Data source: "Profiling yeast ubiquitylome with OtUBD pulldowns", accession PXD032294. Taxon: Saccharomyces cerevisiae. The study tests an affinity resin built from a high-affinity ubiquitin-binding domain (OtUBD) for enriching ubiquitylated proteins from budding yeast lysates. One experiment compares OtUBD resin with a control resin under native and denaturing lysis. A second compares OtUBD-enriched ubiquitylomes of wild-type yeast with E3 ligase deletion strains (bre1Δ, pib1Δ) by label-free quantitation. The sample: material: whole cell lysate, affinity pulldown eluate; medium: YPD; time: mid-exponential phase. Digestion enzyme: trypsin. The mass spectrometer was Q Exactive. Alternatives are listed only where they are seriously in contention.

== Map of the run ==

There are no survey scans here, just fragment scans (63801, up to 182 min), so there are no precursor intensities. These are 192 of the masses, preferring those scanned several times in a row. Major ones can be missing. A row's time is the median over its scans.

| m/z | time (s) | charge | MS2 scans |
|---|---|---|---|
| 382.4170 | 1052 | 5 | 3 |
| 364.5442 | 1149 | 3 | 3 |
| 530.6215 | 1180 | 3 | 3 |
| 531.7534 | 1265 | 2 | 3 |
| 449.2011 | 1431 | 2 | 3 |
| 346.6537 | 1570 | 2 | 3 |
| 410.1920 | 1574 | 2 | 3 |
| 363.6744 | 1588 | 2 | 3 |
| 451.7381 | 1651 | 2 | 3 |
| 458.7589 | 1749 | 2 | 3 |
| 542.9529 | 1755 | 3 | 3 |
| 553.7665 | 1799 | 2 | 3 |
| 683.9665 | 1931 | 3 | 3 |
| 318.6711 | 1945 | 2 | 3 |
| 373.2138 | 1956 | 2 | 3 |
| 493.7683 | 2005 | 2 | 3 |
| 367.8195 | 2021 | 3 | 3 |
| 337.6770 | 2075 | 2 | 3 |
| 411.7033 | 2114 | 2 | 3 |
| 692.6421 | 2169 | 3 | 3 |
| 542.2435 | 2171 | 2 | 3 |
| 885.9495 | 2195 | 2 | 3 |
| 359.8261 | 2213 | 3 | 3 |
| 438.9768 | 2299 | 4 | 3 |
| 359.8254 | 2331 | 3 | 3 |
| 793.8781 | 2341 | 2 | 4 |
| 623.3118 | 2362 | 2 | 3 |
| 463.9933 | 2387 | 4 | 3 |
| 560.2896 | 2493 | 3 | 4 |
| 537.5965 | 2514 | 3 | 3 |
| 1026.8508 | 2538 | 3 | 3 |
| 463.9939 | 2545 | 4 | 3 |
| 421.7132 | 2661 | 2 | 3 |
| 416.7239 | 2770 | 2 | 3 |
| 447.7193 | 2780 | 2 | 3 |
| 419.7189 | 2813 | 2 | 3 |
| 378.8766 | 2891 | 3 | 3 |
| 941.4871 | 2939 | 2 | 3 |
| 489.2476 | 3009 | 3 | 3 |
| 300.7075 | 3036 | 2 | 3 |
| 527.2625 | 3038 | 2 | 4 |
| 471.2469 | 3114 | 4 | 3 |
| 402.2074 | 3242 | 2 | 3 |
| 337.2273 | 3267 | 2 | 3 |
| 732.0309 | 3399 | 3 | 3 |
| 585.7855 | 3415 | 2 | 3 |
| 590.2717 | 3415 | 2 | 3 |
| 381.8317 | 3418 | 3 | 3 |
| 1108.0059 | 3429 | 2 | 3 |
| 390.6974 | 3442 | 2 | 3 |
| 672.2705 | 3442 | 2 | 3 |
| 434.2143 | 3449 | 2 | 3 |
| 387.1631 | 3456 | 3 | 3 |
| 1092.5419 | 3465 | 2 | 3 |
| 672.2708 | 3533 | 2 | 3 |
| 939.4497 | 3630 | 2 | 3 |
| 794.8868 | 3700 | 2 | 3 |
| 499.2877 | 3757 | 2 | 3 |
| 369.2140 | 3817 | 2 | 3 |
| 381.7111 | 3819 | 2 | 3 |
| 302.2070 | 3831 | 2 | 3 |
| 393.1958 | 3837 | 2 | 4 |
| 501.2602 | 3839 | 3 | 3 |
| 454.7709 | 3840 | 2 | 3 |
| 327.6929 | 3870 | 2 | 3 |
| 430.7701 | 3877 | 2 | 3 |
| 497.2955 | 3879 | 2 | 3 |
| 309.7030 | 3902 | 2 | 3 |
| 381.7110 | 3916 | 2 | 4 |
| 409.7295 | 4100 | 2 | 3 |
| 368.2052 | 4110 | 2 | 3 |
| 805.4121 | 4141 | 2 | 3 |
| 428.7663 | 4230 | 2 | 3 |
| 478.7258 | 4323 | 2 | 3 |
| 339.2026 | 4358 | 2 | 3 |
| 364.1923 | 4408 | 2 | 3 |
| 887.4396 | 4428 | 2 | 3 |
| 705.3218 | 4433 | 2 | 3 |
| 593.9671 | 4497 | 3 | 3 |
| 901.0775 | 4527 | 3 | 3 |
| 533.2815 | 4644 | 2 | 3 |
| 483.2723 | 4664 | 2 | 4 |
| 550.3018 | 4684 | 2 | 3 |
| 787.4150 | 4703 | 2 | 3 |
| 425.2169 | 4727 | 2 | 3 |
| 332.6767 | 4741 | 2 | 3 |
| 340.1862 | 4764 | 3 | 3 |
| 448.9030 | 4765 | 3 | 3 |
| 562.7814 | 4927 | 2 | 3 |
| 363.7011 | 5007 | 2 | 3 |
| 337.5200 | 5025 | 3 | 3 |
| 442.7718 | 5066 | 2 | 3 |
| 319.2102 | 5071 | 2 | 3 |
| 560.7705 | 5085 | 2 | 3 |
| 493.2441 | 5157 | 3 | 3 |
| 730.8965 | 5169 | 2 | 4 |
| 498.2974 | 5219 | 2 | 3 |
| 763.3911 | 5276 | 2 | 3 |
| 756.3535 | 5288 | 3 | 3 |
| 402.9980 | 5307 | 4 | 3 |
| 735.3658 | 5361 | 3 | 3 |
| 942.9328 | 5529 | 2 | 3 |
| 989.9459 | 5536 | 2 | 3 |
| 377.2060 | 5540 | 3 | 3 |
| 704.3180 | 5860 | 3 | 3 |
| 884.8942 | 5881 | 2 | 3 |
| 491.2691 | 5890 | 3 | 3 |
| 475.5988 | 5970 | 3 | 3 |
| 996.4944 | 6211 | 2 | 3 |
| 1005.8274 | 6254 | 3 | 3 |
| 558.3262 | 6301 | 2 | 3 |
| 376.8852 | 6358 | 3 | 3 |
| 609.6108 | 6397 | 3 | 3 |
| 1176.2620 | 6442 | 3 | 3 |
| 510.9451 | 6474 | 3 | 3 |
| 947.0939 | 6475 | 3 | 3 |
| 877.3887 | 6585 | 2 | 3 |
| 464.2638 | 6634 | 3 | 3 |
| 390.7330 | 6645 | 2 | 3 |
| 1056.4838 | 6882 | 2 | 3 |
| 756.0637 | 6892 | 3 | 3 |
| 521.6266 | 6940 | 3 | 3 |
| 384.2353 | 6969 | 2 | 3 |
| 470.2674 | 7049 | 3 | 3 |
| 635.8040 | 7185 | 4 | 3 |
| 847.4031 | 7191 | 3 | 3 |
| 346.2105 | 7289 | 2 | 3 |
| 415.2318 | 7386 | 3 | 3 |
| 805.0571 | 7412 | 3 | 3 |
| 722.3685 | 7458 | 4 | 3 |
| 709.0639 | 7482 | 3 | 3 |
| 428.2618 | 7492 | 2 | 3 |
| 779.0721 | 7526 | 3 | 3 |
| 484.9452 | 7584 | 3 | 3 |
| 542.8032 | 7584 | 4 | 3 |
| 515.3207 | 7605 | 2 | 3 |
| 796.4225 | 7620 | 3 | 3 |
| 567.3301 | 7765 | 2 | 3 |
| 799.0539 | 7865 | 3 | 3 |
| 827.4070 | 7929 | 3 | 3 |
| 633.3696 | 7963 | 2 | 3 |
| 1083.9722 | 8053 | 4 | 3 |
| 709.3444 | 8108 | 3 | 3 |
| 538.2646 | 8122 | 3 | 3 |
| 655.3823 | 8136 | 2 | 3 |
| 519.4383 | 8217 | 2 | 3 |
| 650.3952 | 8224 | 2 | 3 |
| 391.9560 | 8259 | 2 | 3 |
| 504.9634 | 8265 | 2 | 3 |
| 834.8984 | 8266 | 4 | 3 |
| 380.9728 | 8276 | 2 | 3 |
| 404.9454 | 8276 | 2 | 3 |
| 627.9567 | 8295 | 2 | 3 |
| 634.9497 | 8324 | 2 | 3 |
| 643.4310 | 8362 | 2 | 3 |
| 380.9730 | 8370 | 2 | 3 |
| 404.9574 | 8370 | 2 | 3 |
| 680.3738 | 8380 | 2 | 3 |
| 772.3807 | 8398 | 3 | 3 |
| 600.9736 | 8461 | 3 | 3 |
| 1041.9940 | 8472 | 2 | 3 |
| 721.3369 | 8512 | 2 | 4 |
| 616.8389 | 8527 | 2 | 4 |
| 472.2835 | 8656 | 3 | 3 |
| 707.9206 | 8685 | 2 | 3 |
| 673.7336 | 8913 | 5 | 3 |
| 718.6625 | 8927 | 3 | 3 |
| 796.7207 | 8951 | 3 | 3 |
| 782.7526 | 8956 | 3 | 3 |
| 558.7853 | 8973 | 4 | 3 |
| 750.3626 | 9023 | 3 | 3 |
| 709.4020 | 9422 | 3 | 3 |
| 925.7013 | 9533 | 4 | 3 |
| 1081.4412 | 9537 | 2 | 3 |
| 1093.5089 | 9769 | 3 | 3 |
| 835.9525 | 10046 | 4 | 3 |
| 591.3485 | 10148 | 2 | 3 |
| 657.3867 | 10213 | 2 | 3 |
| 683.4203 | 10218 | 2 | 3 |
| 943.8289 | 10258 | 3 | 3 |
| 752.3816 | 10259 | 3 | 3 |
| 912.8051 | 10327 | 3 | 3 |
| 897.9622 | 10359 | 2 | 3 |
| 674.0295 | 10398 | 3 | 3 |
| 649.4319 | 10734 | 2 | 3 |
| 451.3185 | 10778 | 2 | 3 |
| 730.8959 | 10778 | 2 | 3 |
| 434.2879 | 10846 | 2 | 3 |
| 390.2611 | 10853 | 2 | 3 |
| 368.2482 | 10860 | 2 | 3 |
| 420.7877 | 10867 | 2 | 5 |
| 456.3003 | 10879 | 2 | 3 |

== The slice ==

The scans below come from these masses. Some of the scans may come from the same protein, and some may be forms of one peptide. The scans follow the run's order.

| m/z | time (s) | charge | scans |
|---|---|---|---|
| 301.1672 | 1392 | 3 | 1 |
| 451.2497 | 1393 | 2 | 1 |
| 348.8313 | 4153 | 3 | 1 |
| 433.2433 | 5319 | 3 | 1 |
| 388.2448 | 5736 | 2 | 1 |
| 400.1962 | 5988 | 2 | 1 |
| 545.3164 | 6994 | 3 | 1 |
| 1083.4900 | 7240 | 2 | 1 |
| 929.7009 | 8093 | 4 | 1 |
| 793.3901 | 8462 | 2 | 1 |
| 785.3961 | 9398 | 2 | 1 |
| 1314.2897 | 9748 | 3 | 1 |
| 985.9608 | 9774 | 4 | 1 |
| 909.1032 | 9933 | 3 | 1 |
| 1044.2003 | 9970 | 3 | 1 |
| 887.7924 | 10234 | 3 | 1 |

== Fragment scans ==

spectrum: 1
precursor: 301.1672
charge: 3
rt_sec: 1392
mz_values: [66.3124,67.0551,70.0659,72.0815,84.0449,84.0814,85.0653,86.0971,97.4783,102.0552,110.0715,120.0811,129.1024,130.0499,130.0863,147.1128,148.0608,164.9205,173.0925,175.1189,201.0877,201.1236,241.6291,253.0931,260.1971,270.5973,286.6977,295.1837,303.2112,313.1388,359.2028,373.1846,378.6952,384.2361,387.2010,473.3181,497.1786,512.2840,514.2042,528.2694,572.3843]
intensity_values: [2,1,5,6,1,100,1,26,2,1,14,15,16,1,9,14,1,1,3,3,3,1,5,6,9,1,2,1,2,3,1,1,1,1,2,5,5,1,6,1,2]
Explained peaks:
ion	m/z
y_1 +K	147.1128
y_2 +I	260.1971
y_4 +HD	512.2840
y_6++ +FN	387.2010
y_1-H2O	129.1024
y_1-NH3	130.0863
b_3-NH3	373.1846
b_5-NH3++	313.1388
internal-FNHD	514.2042
imm K-NH3	84.0814
imm L/I	86.0971
imm H	110.0715
imm F	120.0811
Likeliest peptide: KFNHDIK
Assignment confidence: 0.98
Source protein: Ubiquitin-activating enzyme E1 1 (UBA1, P22515)

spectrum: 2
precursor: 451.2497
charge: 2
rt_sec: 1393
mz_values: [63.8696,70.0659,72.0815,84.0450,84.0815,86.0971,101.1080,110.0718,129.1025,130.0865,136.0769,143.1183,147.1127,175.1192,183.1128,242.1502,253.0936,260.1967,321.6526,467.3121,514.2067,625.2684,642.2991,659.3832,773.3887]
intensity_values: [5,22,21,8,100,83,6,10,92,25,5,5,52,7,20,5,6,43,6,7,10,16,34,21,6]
Explained peaks:
ion	m/z
y_1 +K	147.1127
y_2 +I	260.1967
y_6	773.3887
b_5	642.2991
b_5++	321.6526
y_1-H2O	129.1025
y_1-NH3	130.0865
b_5-NH3	625.2684
a_1	101.1080
internal-HD	253.0936
internal-FNHD	514.2067
imm K-NH3	84.0815
imm L/I	86.0971
imm H	110.0718
Likeliest peptide: KFNHDIK
Assignment confidence: 0.90
Source protein: Ubiquitin-activating enzyme E1 1 (UBA1, P22515)

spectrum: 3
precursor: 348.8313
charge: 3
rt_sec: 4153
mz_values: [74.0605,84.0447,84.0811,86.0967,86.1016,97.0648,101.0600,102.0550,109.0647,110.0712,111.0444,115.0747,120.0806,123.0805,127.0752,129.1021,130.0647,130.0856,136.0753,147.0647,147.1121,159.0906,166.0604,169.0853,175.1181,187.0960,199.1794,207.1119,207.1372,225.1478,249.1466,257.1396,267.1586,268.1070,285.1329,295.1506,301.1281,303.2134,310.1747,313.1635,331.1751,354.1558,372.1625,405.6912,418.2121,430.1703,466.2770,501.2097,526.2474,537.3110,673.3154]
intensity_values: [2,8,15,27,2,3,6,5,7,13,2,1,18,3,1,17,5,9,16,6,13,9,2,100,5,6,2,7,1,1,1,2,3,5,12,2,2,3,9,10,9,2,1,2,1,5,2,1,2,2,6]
Explained peaks:
ion	m/z
y_1 +K	147.1121
y_1++	74.0605
y_2 +Y	310.1747
y_4 +SE	526.2474
y_5 +F	673.3154
y_6++ +H	405.6912
b_3 +SFH	372.1625
y_1-H2O	129.1021
y_1-NH3	130.0856
b_3-H2O	354.1558
a_2	207.1119
internal-HFSE	501.2097
imm E-H2O	84.0447
imm K-NH3	84.0811
imm E	102.0550
imm H	110.0712
imm F	120.0806
imm Y	136.0753
Likeliest peptide: SFHFSEYK
Assignment confidence: 0.99
Source protein: Putative 6-phosphofructo-2-kinase/fructose-2,6-bisphosphatase YLR345W (YLR345W, Q06137)

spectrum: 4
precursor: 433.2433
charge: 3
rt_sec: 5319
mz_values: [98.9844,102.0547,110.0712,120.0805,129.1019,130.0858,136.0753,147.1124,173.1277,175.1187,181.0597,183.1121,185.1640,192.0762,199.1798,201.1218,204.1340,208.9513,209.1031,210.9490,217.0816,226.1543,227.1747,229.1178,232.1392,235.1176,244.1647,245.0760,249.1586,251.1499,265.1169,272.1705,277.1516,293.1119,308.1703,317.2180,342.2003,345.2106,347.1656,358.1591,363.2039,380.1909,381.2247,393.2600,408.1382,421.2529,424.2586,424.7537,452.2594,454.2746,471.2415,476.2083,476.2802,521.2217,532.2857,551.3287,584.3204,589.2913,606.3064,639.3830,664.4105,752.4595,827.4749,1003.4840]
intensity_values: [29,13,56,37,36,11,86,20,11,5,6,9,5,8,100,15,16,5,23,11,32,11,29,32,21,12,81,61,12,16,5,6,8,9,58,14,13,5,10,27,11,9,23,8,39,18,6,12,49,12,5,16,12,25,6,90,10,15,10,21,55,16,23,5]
Explained peaks:
ion	m/z
y_1 +K	147.1124
y_2 +P	244.1647
y_3 +H	381.2247
y_4 +A	452.2594
y_5 +V	551.3287
y_6 +L	664.4105
y_7 +Y	827.4749
b_2 +IL	227.1747
b_3 +D	342.2003
b_4 +E	471.2415
y_1-H2O	129.1019
y_1-NH3	130.0858
y_2-H2O	226.1543
a_2	199.1798
internal-LD-CO	201.1218
internal-AH	209.1031
internal-DE-CO	217.0816
internal-LD	229.1178
internal-HP	235.1176
internal-DE	245.0760
internal-YL-CO	249.1586
internal-EY-CO	265.1169
internal-YL	277.1516
internal-EY	293.1119
internal-VAH	308.1703
internal-LDE	358.1591
internal-DEY	408.1382
internal-LVAH	421.2529
internal-LDEY	521.2217
imm E	102.0547
imm H	110.0712
imm Y	136.0753
Likeliest peptide: ILDEYLVAHPK
Assignment confidence: 0.99
Source protein: Synaptobrevin homolog YKT6 (YKT6, P36015)

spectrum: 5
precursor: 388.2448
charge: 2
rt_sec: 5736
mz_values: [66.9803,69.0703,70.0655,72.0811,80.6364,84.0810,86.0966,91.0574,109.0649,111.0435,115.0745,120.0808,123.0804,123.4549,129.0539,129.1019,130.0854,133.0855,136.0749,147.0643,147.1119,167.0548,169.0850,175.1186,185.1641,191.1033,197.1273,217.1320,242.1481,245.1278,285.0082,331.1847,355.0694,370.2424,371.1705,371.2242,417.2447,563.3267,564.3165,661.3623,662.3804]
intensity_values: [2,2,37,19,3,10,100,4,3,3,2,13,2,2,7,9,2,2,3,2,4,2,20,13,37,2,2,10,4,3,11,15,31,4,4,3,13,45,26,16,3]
Explained peaks: none made
Likeliest peptide: not identified

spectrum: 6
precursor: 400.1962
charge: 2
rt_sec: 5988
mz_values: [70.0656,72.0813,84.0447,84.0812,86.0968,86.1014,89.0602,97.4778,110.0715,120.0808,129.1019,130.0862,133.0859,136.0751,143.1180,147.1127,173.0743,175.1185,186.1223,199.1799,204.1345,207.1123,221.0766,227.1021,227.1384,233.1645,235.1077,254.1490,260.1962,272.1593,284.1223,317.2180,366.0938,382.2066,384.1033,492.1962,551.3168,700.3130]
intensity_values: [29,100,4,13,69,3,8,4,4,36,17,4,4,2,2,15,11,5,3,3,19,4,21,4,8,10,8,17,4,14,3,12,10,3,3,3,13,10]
Explained peaks:
ion	m/z
y_1 +K	147.1127
y_2 +G	204.1345
y_3 +L	317.2180
y_5 +SF	551.3168
y_6 +C(mmts)	700.3130
y_1-H2O	129.1019
y_1-NH3	130.0862
y_2-H2O	186.1223
a_2	221.0766
internal-SF-CO	207.1123
internal-SF	235.1077
internal-C(mmts)SF-H2O	366.0938
internal-C(mmts)SF	384.1033
imm V	72.0813
imm K-NH3	84.0812
imm L/I	86.0968
imm F	120.0808
Likeliest peptide: VC(mmts)SFLGK
Assignment confidence: 0.99
Source protein: Peroxisomal membrane protein PEX25 (PEX25, Q02969)

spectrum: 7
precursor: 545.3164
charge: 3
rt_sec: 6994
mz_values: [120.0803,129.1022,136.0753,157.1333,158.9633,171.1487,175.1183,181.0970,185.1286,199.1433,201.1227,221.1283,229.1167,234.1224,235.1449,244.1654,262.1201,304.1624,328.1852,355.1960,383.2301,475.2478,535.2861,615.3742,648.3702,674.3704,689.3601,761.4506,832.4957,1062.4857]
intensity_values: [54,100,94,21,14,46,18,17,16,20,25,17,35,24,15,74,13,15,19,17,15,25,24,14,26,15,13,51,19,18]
Explained peaks:
ion	m/z
y_2 +PK	244.1654
y_4 +YQ	535.2861
y_5 +L	648.3702
y_6 +L	761.4506
y_7 +A	832.4957
b_2 +NF	262.1201
b_6	689.3601
y_1-H2O	129.1022
y_3-NH3	355.1960
a_2	234.1224
internal-IA-CO	157.1333
internal-IA	185.1286
internal-PTIA	383.2301
imm F	120.0803
imm Y	136.0753
Likeliest peptide: NFTKPTIALLYQPK
Assignment confidence: 0.99
Source protein: Protein CFT1 (CFT1, Q06632)

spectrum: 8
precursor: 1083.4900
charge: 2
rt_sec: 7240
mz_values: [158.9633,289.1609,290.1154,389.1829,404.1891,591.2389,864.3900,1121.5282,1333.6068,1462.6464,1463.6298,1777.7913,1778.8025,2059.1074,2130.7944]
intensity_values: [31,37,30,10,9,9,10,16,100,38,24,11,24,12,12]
Explained peaks:
ion	m/z
y_2 +NR	289.1609
y_3 +D	404.1891
y_7	864.3900
y_10 +GTV	1121.5282
y_12 +PD	1333.6068
y_13 +E	1462.6464
y_16 +SDI	1777.7913
b_3 +TGM	290.1154
b_4 +V	389.1829
b_6 +SD	591.2389
Likeliest peptide: TGMVSDIEPDGTVTMLDDNR
Assignment confidence: 0.90
Source protein: Ubiquitin-activating enzyme E1 1 (UBA1, P22515)

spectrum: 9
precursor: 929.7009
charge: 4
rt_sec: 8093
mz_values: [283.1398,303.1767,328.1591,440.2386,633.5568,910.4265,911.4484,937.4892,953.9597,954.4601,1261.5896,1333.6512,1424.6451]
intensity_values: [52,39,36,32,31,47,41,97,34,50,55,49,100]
Explained peaks:
ion	m/z
y_3 +AGR	303.1767
y_4 +H	440.2386
y_12	1261.5896
y_13 +Y	1424.6451
y_17++	910.4265
y_18++ +S	953.9597
b_3 +NVN	328.1591
internal-PGQ	283.1398
y_18++ isotope	954.4601
Likeliest peptide: NVNIDGVHGPVNTESYISPGQLYSTDSGNLFHAGR
Assignment confidence: 0.60
Source protein: Putative 6-phosphofructo-2-kinase/fructose-2,6-bisphosphatase YLR345W (YLR345W, Q06137), if the peptide is right

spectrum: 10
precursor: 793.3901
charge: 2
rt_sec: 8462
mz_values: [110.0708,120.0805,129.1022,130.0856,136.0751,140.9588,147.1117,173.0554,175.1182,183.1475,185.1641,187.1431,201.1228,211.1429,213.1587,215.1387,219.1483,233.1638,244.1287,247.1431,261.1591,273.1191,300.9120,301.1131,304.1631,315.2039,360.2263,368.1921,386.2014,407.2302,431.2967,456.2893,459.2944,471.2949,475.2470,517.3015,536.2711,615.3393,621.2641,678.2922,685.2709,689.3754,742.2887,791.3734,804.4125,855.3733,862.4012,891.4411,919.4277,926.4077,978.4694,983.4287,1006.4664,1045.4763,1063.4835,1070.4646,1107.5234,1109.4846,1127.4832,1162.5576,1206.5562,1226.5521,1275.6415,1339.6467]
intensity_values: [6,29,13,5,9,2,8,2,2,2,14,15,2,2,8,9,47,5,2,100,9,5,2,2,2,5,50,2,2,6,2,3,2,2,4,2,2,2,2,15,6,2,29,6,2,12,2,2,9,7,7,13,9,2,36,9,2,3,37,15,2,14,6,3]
Explained peaks:
ion	m/z
y_1 +K	147.1117
y_3 +M(ox)L	407.2302
y_4 +E	536.2711
y_5 +C(mmts)	685.2709
y_6 +G	742.2887
y_7 +I	855.3733
y_8 +A	926.4077
y_9 +G	983.4287
y_10 +S	1070.4646
y_11 +G	1127.4832
y_12 +V	1226.5521
y_13 +L	1339.6467
b_2 +VF	247.1431
b_3 +L	360.2263
b_4 +V	459.2944
y_1-H2O	129.1022
y_1-NH3	130.0856
y_6-CH4SO	678.2922
y_7-CH4SO	791.3734
y_9-CH4SO	919.4277
y_10-CH4SO	1006.4664
y_11-CH4SO	1063.4835
y_12-CH4SO	1162.5576
y_13-CH4SO	1275.6415
a_2	219.1483
a_4	431.2967
internal-LV-CO	185.1641
internal-LV	213.1587
internal-FL-CO	233.1638
internal-VGS	244.1287
internal-FL	261.1591
internal-GSGA	273.1191
imm F	120.0805
Likeliest peptide: VFLVGSGAIGC(mmts)EM(ox)LK
Assignment confidence: 0.99
Source protein: Ubiquitin-activating enzyme E1 1 (UBA1, P22515)

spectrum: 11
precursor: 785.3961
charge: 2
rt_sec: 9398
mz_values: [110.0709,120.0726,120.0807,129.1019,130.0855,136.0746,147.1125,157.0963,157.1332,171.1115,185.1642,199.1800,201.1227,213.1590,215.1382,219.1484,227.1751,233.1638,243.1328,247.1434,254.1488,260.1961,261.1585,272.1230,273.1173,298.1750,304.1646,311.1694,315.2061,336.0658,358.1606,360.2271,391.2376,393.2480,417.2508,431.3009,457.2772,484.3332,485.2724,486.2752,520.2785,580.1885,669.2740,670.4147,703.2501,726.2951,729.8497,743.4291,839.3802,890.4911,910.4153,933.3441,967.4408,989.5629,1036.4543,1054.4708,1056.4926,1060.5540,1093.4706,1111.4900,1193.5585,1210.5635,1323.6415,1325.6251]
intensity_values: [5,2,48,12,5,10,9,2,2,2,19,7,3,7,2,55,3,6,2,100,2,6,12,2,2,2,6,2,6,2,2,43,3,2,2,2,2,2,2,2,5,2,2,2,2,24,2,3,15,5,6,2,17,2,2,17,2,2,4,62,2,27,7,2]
Against scan 10, this peptide measures about 15.99 Da lighter. The peaks in common include that scan's b_2, b_3 and y_1. Moved by the same mass: scan 10's y_3 to 391.2376, y_4 to 520.2785, y_5 to 669.2740, y_6 to 726.2951, y_7 to 839.3802.
Explained peaks:
ion	m/z
y_1 +K	147.1125
y_2 +L	260.1961
y_3 +M	391.2376
y_4 +E	520.2785
y_5 +C(mmts)	669.2740
y_6 +G	726.2951
y_7 +I	839.3802
y_8 +A	910.4153
y_9 +G	967.4408
y_10 +S	1054.4708
y_11 +G	1111.4900
y_12 +V	1210.5635
y_13 +L	1323.6415
b_2 +VF	247.1434
b_3 +L	360.2271
y_1-H2O	129.1019
y_1-NH3	130.0855
y_10-H2O	1036.4543
y_11-H2O	1093.4706
a_2	219.1484
internal-VG	157.0963
internal-IG	171.1115
internal-LV-CO	185.1642
internal-LV	213.1590
internal-FL-CO	233.1638
internal-FL	261.1585
internal-GSGA	273.1173
internal-GC(mmts)E	336.0658
internal-FLVG	417.2508
imm F	120.0807
Likeliest peptide: VFLVGSGAIGC(mmts)EMLK
Assignment confidence: 0.99
Source protein: Ubiquitin-activating enzyme E1 1 (UBA1, P22515)

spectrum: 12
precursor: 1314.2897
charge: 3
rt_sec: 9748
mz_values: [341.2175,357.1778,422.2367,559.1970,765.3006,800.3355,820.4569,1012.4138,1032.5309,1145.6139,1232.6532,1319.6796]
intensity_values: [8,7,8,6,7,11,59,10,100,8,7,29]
Explained peaks:
ion	m/z
y_4	422.2367
y_8	820.4569
y_10 +PD	1032.5309
y_11 +L	1145.6139
y_12 +S	1232.6532
y_13 +S	1319.6796
b_3 +IQV	341.2175
b_7	800.3355
b_9 +PD	1012.4138
internal-IDQ	357.1778
Likeliest peptide: IQVNDDDPDPNANAANGSDEIDQLVSSLPDPSTLAGFK isolated at M+1
Assignment confidence: 0.50
Other possibilities: IQVNDDDPDPNANAAN(deam)GSDEIDQLVSSLPDPSTLAGFK (confidence 0.05)
Either deamidation, or the instrument picked a heavier isotope.
Source protein: Ubiquitin-activating enzyme E1 1 (UBA1, P22515), if the peptide is right

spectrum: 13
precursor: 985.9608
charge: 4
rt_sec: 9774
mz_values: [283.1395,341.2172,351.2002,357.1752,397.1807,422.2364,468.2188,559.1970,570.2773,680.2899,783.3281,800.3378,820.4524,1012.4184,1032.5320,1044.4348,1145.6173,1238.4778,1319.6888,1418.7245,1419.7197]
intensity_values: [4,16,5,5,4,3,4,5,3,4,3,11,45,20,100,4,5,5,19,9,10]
Explained peaks:
ion	m/z
y_3 +GFK	351.2002
y_4 +A	422.2364
y_8	820.4524
y_10 +PD	1032.5320
y_11 +L	1145.6173
y_13 +SS	1319.6888
b_3 +IQV	341.2172
b_5 +ND	570.2773
b_7 +DD	800.3378
b_9 +PD	1012.4184
internal-PNA	283.1395
internal-IDQ	357.1752
internal-PNAN	397.1807
internal-PNANA	468.2188
Likeliest peptide: IQVNDDDPDPNANAAN(deam)GSDEIDQLVSSLPDPSTLAGFK
Assignment confidence: 0.60
Other possibilities: IQVNDDDPDPN(deam)ANAANGSDEIDQLVSSLPDPSTLAGFK (confidence 0.10); IQVNDDDPDPNAN(deam)AANGSDEIDQLVSSLPDPSTLAGFK (confidence 0.10)
Source protein: Ubiquitin-activating enzyme E1 1 (UBA1, P22515)

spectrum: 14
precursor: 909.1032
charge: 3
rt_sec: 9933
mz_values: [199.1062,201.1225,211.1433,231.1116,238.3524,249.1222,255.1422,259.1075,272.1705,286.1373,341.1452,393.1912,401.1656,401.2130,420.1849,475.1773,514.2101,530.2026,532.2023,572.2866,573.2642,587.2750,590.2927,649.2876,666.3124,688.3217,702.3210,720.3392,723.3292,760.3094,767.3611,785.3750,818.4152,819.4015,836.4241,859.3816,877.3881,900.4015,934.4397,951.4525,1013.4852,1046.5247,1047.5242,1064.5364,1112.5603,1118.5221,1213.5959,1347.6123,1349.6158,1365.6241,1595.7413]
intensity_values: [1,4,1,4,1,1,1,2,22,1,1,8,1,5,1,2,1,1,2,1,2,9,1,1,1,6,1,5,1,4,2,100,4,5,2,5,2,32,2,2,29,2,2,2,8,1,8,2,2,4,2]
Explained peaks:
ion	m/z
y_2 +PR	272.1705
y_3 +E	401.2130
y_5 +GE	587.2750
y_6 +T	688.3217
y_7 +P	785.3750
y_7++	393.1912
y_8 +D	900.4015
y_9 +L	1013.4852
y_10 +V	1112.5603
y_11 +T	1213.5959
b_6	590.2927
b_8 +FV	836.4241
b_9 +D	951.4525
b_10 +L	1064.5364
b_13 +GDE	1365.6241
y_2-NH3	255.1422
y_7-H2O	767.3611
b_6-NH3	573.2642
b_8-H2O	818.4152
b_8-NH3	819.4015
b_10-H2O	1046.5247
b_13-H2O	1347.6123
b_15-H2O	1595.7413
internal-PT	199.1062
internal-TV	201.1225
internal-TF-H2O	231.1116
internal-TF	249.1222
internal-DLG	286.1373
internal-DLGD	401.1656
internal-FGNT	420.1849
internal-PTGEE	514.2101
b_10-H2O isotope	1047.5242
Likeliest peptide: GLFGNTFVDLGDEFTVLDPTGEEPR
Assignment confidence: 0.99
Source protein: Ubiquitin-activating enzyme E1 1 (UBA1, P22515)

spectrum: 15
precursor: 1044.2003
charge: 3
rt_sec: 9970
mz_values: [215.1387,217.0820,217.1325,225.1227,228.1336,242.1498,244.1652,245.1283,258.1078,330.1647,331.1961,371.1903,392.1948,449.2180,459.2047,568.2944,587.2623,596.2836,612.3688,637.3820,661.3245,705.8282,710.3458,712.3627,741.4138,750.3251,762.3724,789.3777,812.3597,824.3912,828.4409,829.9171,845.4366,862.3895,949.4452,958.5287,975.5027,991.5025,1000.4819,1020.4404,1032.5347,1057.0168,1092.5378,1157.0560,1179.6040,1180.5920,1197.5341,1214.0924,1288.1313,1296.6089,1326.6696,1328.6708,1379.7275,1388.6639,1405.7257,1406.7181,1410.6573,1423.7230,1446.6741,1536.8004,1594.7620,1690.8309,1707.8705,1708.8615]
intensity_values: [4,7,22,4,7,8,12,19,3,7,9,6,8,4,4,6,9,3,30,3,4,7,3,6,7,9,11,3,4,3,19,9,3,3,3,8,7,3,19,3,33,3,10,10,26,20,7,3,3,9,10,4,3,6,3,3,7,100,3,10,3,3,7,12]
Explained peaks:
ion	m/z
y_2 +PK	244.1652
y_3 +S	331.1961
y_6 +PIA	612.3688
y_7 +E	741.4138
y_8 +S	828.4409
y_9 +F	975.5027
y_10 +G	1032.5347
y_11 +F	1179.6040
y_12 +F	1326.6696
y_13 +P	1423.7230
y_13++	712.3627
y_14 +L	1536.8004
b_2 +TD	217.0820
b_3 +I	330.1647
b_4 +E	459.2047
b_5 +Q	587.2623
b_6 +Y	750.3251
b_10	1197.5341
b_11 +V	1296.6089
b_12 +N	1410.6573
b_12++	705.8282
b_13++ +L	762.3724
b_14 +A	1594.7620
b_15 +L	1707.8705
y_13-H2O	1405.7257
y_13-NH3	1406.7181
y_18-H2O++	958.5287
b_14-NH3++	789.3777
b_15-NH3	1690.8309
b_15-H2O++	845.4366
internal-PF-CO	217.1325
internal-NL	228.1336
internal-PF	245.1283
internal-EQ	258.1078
internal-IEQ	371.1903
internal-PFF	392.1948
internal-PFFG	449.2180
internal-PFFGF	596.2836
b_15 isotope	1708.8615
Likeliest peptide: TDIEQYKN(deam)GFVNLALPFFGFSEPIASPK
Assignment confidence: 0.90
Source protein: Ubiquitin-activating enzyme E1 1 (UBA1, P22515)

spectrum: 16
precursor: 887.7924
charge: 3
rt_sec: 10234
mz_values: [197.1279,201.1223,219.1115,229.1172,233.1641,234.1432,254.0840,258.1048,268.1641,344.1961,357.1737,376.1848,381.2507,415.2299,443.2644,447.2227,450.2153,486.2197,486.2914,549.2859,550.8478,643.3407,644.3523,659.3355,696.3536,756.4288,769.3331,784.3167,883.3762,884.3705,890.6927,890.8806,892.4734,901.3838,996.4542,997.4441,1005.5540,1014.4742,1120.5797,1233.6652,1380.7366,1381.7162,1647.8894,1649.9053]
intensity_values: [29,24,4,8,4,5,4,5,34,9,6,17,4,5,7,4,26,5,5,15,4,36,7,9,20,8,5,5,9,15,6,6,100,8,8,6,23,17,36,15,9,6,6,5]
Explained peaks:
ion	m/z
y_2 +SK	234.1432
y_4 +TD	450.2153
y_5 +V	549.2859
y_6 +F	696.3536
y_8 +PV	892.4734
y_9 +I	1005.5540
y_10 +D	1120.5797
y_11 +L	1233.6652
y_12 +F	1380.7366
y_15 +PVA	1647.8894
b_2 +DI	229.1172
b_3 +Q	357.1737
b_4 +E	486.2197
b_8	901.3838
b_9 +I	1014.4742
b_8-H2O	883.3762
b_9-H2O	996.4542
b_9-NH3	997.4441
a_2	201.1223
internal-PV	197.1279
internal-AF	219.1115
internal-QE	258.1048
internal-PVA	268.1641
internal-PVF	344.1961
internal-FLD	376.1848
internal-PVAF	415.2299
internal-PVFV	443.2644
internal-AFLD	447.2227
internal-PVAFLD	643.3407
internal-PVFVTD	659.3355
Likeliest peptide: DIQEDNSVIPVAFLDIPVFVTDSK
Assignment confidence: 0.99
Source protein: Protein CFT1 (CFT1, Q06632)

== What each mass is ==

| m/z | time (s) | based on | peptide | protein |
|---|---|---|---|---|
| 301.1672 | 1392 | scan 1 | KFNHDIK | UBA1 |
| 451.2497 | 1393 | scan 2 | KFNHDIK | UBA1 |
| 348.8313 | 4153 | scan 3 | SFHFSEYK | YLR345W |
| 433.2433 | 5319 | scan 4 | ILDEYLVAHPK | YKT6 |
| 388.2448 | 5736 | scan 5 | unknown | - |
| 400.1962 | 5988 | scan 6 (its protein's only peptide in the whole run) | VC(mmts)SFLGK | PEX25 (rests on one peptide) |
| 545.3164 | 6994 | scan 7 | NFTKPTIALLYQPK | CFT1 |
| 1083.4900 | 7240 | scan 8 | TGMVSDIEPDGTVTMLDDNR | UBA1 |
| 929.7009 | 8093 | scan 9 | NVNIDGVHGPVNTESYISPGQLYSTDSGNLFHAGR (uncertain) | YLR345W, if the peptide is right |
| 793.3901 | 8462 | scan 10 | VFLVGSGAIGC(mmts)EM(ox)LK | UBA1 |
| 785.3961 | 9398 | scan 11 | VFLVGSGAIGC(mmts)EMLK | UBA1 |
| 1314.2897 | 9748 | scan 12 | IQVNDDDPDPNANAANGSDEIDQLVSSLPDPSTLAGFK isolated at M+1 (only a guess) | UBA1, if the peptide is right |
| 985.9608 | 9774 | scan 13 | IQVNDDDPDPNANAAN(deam)GSDEIDQLVSSLPDPSTLAGFK (uncertain) | UBA1 |
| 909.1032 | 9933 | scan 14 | GLFGNTFVDLGDEFTVLDPTGEEPR | UBA1 |
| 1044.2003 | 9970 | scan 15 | TDIEQYKN(deam)GFVNLALPFFGFSEPIASPK | UBA1 |
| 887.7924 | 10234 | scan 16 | DIQEDNSVIPVAFLDIPVFVTDSK | CFT1 |

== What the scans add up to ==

- Scans 1, 2, 8, 10, 11, 13, 14 and 15: 6 peptides of Ubiquitin-activating enzyme E1 1 (UBA1, P22515). These scans cover residues 158-202, 437-451, 683-689, 778-815 and 889-916 of its 1024 residues. Scan 12 may belong here too.
- Scans 7 and 16: 2 peptides of Protein CFT1 (CFT1, Q06632). These scans cover residues 221-234 and 1109-1132 of its 1357 residues.